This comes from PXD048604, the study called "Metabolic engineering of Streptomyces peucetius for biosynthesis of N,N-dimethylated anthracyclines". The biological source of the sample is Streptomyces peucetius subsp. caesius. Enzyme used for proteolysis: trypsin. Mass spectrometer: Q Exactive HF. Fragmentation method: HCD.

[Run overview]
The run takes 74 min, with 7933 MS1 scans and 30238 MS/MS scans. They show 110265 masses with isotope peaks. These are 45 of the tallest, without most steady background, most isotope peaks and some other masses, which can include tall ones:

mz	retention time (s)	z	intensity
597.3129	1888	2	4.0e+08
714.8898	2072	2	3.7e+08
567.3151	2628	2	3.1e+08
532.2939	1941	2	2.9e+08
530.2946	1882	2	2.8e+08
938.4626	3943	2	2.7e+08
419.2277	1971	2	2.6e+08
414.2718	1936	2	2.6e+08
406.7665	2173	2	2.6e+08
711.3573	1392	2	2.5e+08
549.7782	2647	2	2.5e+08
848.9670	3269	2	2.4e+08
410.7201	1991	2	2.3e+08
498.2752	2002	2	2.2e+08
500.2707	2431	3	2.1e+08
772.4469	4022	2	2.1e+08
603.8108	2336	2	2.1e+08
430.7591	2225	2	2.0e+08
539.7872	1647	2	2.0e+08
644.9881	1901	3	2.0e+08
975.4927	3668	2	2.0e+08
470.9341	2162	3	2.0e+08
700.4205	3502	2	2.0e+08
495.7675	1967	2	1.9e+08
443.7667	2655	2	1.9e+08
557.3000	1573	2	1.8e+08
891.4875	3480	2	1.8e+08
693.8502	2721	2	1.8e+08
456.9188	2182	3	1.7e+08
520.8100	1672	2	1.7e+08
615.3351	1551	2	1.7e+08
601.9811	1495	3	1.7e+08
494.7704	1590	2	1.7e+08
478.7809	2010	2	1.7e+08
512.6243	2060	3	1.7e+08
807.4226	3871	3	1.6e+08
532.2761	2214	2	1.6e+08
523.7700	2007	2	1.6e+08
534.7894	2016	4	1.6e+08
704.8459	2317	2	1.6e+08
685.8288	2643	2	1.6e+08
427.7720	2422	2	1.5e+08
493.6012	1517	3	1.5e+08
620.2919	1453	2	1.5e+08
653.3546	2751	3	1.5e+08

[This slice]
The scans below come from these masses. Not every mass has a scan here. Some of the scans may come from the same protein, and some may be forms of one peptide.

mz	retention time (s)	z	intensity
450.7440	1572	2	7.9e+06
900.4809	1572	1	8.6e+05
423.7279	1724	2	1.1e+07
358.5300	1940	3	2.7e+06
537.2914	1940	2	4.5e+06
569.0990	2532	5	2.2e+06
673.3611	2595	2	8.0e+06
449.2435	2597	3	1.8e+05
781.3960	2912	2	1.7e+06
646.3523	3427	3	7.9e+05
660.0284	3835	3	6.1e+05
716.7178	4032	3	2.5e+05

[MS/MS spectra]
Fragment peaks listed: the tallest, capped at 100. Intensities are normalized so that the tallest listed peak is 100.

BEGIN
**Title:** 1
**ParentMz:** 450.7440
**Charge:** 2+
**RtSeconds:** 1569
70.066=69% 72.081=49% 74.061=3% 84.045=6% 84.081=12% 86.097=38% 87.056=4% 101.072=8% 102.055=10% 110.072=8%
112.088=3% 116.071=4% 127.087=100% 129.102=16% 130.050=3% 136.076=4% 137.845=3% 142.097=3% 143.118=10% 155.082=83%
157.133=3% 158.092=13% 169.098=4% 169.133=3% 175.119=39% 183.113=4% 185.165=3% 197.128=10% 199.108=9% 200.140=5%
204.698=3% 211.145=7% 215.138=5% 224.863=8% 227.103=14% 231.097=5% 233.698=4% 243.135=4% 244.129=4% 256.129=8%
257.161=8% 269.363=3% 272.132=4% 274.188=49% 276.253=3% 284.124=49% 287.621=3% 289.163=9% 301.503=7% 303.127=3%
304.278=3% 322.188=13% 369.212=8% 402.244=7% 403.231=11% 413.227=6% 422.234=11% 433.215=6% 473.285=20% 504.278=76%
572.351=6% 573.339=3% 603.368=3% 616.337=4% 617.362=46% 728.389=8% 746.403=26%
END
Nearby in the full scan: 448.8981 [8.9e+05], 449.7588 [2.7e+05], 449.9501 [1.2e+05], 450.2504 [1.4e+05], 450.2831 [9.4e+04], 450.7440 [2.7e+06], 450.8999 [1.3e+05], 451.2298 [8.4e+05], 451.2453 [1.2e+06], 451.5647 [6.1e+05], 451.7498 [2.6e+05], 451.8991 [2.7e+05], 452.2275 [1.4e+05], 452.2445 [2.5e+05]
Suggested sequence: GPEITEVR - 0.99
Marked peaks:
70.066,Imm-P
72.081,Imm-V
74.061,Imm-T
84.045,Imm-E-H2O
86.097,Imm-L/I
102.055,Imm-E
112.088,Imm-R-NH3
127.087,a2
155.082,b2
158.092,y1-NH3
175.119,y1
197.128,internal-IT-H2O
199.108,internal-PE-CO
215.138,internal-IT
227.103,internal-PE
231.097,internal-TE
243.135,internal-EI
244.129,y4-NH3^2
256.129,a3
257.161,y2-NH3
274.188,y2
284.124,b3
403.231,y3
413.227,y7-H2O^2
422.234,y7^2
504.278,y4
617.362,y5
728.389,y6-H2O
746.403,y6

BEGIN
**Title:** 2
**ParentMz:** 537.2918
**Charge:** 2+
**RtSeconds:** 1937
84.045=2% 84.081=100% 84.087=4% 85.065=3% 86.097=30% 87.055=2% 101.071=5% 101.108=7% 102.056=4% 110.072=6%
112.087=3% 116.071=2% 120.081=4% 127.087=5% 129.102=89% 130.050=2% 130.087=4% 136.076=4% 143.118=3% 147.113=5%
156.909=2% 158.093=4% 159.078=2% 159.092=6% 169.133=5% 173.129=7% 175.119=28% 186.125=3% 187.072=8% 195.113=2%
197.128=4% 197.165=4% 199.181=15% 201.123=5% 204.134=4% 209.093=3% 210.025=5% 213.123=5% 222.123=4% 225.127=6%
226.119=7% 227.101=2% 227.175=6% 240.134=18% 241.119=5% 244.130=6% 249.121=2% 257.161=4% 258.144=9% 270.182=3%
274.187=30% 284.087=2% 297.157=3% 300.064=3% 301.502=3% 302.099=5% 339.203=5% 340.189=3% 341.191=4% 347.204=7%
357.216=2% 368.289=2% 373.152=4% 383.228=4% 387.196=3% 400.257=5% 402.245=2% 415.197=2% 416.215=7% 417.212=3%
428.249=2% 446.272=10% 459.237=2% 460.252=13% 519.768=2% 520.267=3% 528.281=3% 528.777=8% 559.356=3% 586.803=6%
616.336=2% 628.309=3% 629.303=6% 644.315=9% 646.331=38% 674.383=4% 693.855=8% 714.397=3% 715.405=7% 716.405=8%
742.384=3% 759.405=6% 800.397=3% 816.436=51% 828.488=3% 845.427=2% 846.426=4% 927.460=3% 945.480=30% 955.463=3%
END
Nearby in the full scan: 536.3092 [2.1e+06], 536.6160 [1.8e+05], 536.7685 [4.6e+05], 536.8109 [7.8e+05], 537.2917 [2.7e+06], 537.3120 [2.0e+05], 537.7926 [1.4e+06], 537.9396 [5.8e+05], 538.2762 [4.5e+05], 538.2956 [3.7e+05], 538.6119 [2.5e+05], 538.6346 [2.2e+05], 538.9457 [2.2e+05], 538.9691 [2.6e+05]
Suggested sequence: KEGIWGEVR - 0.99
Marked peaks:
84.045,Imm-E-H2O
84.081,Imm-K-NH3
86.097,Imm-L/I
101.108,a1
102.056,Imm-E
112.087,Imm-R-NH3
158.093,y1-NH3
159.092,Imm-W
175.119,y1
240.134,b2-H2O
241.119,b2-NH3
257.161,y2-NH3
258.144,b2
274.187,y2
297.157,b3-H2O
373.152,internal-WGE
400.257,a4
428.249,b4
460.252,y4
528.281,p-H2O^2
528.777,p-NH3^2
629.303,y5-NH3
646.331,y5
742.384,y6-NH3
800.397,b7
816.436,y7
927.460,y8-H2O
945.480,y8

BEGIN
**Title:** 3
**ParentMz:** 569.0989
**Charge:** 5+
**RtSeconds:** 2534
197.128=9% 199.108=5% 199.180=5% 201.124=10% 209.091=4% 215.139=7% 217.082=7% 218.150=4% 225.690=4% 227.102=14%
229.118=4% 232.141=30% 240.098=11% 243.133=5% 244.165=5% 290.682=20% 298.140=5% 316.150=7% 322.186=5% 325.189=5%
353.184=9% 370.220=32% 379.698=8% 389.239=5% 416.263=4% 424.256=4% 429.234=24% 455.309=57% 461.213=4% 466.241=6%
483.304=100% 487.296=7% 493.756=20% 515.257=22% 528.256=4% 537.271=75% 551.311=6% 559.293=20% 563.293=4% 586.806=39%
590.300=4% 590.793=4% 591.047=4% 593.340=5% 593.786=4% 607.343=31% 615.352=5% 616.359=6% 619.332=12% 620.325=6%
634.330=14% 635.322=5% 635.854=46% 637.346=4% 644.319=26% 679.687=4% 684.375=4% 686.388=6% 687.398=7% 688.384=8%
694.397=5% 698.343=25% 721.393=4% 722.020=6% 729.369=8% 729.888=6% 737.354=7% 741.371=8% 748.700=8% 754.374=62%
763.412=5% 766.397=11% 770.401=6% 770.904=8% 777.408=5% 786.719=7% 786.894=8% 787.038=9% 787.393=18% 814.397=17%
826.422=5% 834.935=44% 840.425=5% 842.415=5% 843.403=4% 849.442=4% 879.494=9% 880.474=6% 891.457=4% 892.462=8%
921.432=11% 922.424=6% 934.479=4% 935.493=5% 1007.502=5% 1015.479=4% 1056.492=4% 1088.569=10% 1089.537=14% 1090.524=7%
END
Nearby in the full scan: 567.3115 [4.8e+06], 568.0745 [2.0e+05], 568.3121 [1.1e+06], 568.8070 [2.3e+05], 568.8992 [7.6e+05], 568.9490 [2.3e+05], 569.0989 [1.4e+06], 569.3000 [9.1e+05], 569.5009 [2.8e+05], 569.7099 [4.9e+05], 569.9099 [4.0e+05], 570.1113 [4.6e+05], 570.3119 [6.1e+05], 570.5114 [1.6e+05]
Suggested sequence: RVNLPPAPRPDGPWDVSEVSRPGEGR with an M+1 precursor - 0.99
Marked peaks:
201.124,internal-EV-CO
217.082,internal-SE
229.118,internal-EV
232.141,y2
290.682,b5^2
298.140,internal-VSE-H2O
316.150,internal-VSE
325.189,internal-NLP
370.220,b3
379.698,y7^2
424.256,internal-VNLP
429.234,y8^2
455.309,a4
466.241,internal-PRPD
483.304,b4
493.756,y9^2
515.257,y5
537.271,y10^2
586.806,y11^2
607.343,b11^2
616.359,internal-PPAPRP
634.330,internal-PAPRPD
635.854,b12^2
644.319,y12^2
684.375,b13^2
698.343,y19^3
722.020,y20^3
737.354,y13^2
741.371,y7-NH3
754.374,y21^3
786.719,y22^3
814.397,y15^2
826.422,b15-NH3^2
834.935,b15^2
840.425,y8-NH3

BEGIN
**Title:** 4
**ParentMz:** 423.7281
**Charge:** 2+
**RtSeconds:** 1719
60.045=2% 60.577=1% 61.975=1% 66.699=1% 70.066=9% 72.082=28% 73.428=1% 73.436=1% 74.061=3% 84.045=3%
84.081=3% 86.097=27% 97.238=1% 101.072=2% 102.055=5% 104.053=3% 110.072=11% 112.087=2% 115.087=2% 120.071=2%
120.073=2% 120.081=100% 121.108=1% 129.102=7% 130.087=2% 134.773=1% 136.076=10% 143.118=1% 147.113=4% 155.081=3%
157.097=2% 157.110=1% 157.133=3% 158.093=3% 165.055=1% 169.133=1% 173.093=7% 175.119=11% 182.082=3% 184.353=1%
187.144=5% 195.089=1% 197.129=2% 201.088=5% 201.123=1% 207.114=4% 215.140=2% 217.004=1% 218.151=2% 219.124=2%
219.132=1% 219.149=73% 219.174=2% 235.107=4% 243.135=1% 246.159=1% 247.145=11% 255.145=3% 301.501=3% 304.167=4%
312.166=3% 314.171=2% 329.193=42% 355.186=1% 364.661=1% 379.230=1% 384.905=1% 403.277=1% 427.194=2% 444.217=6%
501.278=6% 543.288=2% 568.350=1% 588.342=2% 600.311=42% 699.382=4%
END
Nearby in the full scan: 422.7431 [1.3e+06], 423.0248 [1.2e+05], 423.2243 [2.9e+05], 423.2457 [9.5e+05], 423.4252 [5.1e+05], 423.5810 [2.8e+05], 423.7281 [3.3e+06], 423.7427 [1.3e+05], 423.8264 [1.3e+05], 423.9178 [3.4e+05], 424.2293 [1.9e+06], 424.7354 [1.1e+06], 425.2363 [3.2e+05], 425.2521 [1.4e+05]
Suggested sequence: FVGVDGPR - 0.99
Marked peaks:
70.066,Imm-P
72.082,Imm-V
112.087,Imm-R-NH3
120.081,Imm-F
129.102,internal-VG-CO
155.081,internal-GP
157.097,internal-VG
157.110,y1-H2O
158.093,y1-NH3
175.119,y1
219.149,a2
247.145,b2
255.145,y2-NH3
304.167,b3
312.166,y3-NH3
329.193,y3
427.194,y4-NH3
444.217,y4
543.288,y5
600.311,y6
699.382,y7

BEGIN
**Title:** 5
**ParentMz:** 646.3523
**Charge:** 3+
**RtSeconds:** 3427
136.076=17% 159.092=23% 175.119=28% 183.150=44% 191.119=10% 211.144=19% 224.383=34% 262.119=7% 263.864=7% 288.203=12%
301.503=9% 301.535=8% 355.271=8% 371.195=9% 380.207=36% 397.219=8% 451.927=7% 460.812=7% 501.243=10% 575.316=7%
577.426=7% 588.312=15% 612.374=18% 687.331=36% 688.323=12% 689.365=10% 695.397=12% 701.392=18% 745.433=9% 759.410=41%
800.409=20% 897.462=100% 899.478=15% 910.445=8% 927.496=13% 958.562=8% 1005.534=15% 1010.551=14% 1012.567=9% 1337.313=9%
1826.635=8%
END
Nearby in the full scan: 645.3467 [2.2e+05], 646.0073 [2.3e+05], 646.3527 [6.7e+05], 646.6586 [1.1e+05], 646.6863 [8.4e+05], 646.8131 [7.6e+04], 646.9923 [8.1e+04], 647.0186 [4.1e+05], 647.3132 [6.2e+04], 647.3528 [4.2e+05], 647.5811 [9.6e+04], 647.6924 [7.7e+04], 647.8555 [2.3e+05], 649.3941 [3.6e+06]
Suggested sequence: KLLEQM(+15.99)PAIPLWYYR - 0.99
Marked peaks:
136.076,Imm-Y
159.092,Imm-W
175.119,y1
183.150,internal-IP-CO
211.144,internal-IP
355.271,b3
371.195,internal-LEQ
380.207,b6^2
501.243,y3
612.374,b5
687.331,y4
759.410,b6
800.409,y5
897.462,y6
927.496,b8
1010.551,y7

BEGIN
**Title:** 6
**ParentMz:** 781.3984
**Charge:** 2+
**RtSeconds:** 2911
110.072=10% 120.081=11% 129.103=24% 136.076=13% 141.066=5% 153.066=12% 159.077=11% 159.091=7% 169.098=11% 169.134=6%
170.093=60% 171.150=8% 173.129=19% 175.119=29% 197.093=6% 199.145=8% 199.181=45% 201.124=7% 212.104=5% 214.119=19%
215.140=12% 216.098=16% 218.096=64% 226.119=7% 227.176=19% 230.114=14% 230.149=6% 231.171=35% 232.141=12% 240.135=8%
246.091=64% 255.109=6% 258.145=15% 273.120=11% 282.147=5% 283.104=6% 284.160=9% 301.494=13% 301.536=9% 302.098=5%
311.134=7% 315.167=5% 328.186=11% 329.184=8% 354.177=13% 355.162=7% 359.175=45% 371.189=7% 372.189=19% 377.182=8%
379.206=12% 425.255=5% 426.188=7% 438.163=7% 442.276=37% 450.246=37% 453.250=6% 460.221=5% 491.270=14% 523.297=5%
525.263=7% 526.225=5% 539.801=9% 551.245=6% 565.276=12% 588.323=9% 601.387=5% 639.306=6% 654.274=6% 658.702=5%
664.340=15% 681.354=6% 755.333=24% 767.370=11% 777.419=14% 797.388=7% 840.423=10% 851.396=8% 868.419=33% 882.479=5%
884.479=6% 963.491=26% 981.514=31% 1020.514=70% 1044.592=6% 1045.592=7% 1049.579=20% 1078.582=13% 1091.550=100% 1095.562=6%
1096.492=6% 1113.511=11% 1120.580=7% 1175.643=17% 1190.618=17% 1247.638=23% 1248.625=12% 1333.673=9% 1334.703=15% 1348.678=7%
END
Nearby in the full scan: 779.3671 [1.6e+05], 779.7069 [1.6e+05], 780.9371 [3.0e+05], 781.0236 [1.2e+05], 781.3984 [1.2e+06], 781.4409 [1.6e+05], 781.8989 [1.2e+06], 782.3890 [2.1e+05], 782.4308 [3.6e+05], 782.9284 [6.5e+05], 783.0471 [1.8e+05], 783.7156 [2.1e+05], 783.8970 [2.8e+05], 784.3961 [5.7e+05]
Suggested sequence: VNTGVAGGEIVDAFGR - 0.90
Marked peaks:
120.081,Imm-F
175.119,y1
197.093,b2-NH3
214.119,b2
232.141,y2
240.135,internal-TGV-H2O
255.109,internal-NTG-H2O
258.145,internal-TGV
273.120,internal-NTG
315.167,b3
328.186,internal-IVD
329.184,internal-TGVA
354.177,b4-H2O
355.162,b4-NH3
372.189,b4
379.206,y3
450.246,y4
453.250,b5-H2O
525.263,b6-NH3
565.276,y5
639.306,b8-NH3
664.340,y6
767.370,b9-H2O
777.419,y7
963.491,y9
1020.514,y10
1091.550,y11
1190.618,y12
1247.638,y13
1348.678,y14

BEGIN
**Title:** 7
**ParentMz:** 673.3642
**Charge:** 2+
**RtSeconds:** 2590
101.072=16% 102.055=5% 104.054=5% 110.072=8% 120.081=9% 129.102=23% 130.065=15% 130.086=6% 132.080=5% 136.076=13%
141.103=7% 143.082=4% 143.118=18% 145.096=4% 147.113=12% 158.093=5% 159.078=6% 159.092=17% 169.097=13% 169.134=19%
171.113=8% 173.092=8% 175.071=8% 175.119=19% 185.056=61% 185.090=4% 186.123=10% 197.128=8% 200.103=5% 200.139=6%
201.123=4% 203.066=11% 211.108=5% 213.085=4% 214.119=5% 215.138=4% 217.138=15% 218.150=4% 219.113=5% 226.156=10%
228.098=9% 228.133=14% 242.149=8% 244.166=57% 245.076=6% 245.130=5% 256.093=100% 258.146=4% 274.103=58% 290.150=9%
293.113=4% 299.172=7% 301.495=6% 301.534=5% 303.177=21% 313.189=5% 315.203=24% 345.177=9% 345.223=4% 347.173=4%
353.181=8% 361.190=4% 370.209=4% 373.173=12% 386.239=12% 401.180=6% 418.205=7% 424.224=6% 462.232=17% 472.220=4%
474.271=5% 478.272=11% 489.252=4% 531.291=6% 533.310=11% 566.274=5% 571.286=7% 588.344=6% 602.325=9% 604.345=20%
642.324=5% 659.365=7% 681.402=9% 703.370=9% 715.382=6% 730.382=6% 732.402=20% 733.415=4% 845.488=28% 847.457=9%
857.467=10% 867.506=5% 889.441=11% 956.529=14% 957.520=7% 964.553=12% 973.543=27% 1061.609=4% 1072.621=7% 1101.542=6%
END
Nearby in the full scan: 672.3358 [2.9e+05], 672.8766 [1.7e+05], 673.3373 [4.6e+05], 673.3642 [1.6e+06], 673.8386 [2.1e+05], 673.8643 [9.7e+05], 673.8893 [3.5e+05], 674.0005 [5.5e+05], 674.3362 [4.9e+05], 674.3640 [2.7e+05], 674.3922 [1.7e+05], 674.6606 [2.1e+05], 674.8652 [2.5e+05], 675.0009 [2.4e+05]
Suggested sequence: DSAVQLQAFAAPK - 0.99
Marked peaks:
101.072,Imm-Q
120.081,Imm-F
129.102,y1-H2O
130.086,y1-NH3
141.103,internal-AP-CO
143.082,internal-AA
143.118,internal-AV-CO
147.113,y1
159.078,internal-SA
169.097,internal-AP
171.113,internal-AV
175.071,a2
185.056,b2-H2O
200.103,internal-QA
200.139,internal-VQ-CO
203.066,b2
219.113,internal-AF
226.156,y2-H2O
228.133,internal-VQ
242.149,internal-QL
244.166,y2
256.093,b3-H2O
258.146,internal-SAV
274.103,b3
290.150,internal-AFA
299.172,internal-AVQ
313.189,internal-LQA
315.203,y3
345.177,a4
347.173,internal-QAF
361.190,internal-AFAA
370.209,internal-QLQ
373.173,b4
386.239,y4
418.205,internal-QAFA
533.310,y5
604.345,y6
715.382,y7-NH3
732.402,y7
845.488,y8
956.529,y9-NH3
973.543,y9
1072.621,y10

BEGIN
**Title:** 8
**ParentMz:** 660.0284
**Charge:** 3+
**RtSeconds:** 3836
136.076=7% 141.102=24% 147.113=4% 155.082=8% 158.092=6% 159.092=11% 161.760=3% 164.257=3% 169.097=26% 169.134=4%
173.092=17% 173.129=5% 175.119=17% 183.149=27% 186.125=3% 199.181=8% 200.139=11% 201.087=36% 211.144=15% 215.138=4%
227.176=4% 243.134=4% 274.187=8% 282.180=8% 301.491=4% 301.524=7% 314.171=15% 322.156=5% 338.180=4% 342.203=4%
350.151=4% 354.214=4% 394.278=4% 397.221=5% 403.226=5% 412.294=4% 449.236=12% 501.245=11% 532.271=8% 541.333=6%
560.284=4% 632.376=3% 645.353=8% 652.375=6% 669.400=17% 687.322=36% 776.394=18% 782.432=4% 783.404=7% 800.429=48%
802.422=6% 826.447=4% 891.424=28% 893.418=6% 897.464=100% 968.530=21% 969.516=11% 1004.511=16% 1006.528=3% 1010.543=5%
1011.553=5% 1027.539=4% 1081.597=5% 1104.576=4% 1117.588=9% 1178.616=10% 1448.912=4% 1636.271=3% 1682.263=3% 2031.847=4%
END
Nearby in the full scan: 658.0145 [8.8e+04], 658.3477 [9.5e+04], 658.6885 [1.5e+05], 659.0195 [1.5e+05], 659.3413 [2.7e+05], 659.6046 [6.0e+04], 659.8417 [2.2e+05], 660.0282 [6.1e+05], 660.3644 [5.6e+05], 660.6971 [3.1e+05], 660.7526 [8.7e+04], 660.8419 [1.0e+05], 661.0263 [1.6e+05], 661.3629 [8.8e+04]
Against scan 5, the neutral mass is about 41.03 Da heavier. Recurring here: that scan's y1, y3, y4, y6 and y7. Moved by the same mass: that scan's b6 to 800.429, b8 to 968.530.
Suggested sequence: (+57.02)-KLLEQMPAIPLWYYR - 0.60; alternatively K(+57.02)LLEQMPAIPLWYYR - 0.25
Marked peaks (best match):
136.076,Imm-Y
141.102,b2-H2O^2
158.092,y1-NH3
159.092,Imm-W
169.097,internal-PA
175.119,y1
183.149,internal-IP-CO
186.125,b1
199.181,internal-LL-CO
211.144,internal-IP
215.138,internal-LE-CO
227.176,internal-LL
243.134,internal-LE
282.180,b2-NH3
322.156,internal-WY-CO
338.180,y2
350.151,internal-WY
394.278,b3-H2O
397.221,internal-PLW
412.294,b3
449.236,y6^2
501.245,y3
541.333,b4
560.284,internal-PLWY
652.375,b5-NH3
669.400,b5
687.322,y4
782.432,b6-H2O
783.404,b6-NH3
800.429,b6
897.464,y6
968.530,b8
1010.543,y7
1011.553,y7 iso1
1081.597,b9
1178.616,y9

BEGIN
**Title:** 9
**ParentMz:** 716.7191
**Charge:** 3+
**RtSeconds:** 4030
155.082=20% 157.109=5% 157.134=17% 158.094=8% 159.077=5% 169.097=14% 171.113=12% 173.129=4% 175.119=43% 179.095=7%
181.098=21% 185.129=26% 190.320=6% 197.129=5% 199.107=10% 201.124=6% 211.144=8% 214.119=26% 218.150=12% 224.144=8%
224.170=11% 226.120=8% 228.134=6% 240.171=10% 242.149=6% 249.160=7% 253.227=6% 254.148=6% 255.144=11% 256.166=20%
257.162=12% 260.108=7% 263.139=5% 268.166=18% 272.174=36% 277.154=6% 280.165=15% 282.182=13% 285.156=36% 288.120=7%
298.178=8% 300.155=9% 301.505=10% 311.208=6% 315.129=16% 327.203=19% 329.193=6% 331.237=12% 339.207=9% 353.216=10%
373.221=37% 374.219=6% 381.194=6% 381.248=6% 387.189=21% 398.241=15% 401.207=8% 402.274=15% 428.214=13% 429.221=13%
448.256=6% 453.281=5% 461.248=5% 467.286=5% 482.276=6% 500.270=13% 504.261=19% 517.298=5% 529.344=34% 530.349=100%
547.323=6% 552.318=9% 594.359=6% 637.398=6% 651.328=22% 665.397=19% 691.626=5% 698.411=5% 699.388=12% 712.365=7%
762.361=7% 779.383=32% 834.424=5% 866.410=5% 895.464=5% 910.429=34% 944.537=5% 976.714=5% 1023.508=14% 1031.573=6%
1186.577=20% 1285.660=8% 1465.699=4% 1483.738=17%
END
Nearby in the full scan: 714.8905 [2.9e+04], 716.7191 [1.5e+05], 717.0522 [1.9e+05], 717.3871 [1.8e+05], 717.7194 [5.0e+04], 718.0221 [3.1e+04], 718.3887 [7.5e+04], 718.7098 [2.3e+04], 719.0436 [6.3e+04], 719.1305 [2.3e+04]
Suggested sequence: IAAAAPGIPTVYLMQFMTPR - 0.95
Marked peaks:
157.109,y1-H2O
157.134,a2
158.094,y1-NH3
175.119,y1
185.129,b2
214.119,internal-AAA
226.120,internal-APG
255.144,y2-NH3
256.166,b3
268.166,internal-PGI
272.174,y2
280.165,internal-PTV-H2O
285.156,internal-AAAA
298.178,internal-PTV
327.203,b4
373.221,y3
381.194,y6-H2O^2
398.241,b5
504.261,y4
552.318,b7
651.328,y5
665.397,b8
762.361,y6-NH3
779.383,y6
910.429,y7
1023.508,y8
1186.577,y9
1285.660,y10
1483.738,y12

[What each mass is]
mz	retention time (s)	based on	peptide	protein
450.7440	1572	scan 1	GPEITEVR	DUF3710 domain-containing protein (A0ABY6IG91)
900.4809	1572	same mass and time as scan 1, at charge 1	GPEITEVR	DUF3710 domain-containing protein (A0ABY6IG91)
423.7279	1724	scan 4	FVGVDGPR	DUF3710 domain-containing protein (A0ABY6IG91)
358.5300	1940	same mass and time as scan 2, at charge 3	KEGIWGEVR	DUF3710 domain-containing protein (A0ABY6IG91)
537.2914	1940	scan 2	KEGIWGEVR	DUF3710 domain-containing protein (A0ABY6IG91)
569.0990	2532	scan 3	RVNLPPAPRPDGPWDVSEVSRPGEGR with an M+1 precursor	DUF3710 domain-containing protein (A0ABY6IG91)
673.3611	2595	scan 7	DSAVQLQAFAAPK	DUF3710 domain-containing protein (A0ABY6IG91)
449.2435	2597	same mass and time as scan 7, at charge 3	DSAVQLQAFAAPK	DUF3710 domain-containing protein (A0ABY6IG91)
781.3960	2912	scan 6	VNTGVAGGEIVDAFGR	-
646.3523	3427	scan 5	KLLEQM(+15.99)PAIPLWYYR	-
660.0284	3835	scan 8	(+57.02)-KLLEQMPAIPLWYYR (site uncertain)	-
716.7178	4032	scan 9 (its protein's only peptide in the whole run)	IAAAAPGIPTVYLMQFMTPR	Glycerophosphodiester phosphodiesterase (A0ABY6I884) (rests on one peptide)

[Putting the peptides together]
- Scans 1, 2, 3, 4 and 7: 5 peptides of DUF3710 domain-containing protein (OGH68_28015, A0ABY6IG91). These scans cover residues 38-63, 97-118, 163-170 and 248-255 of its 255 residues.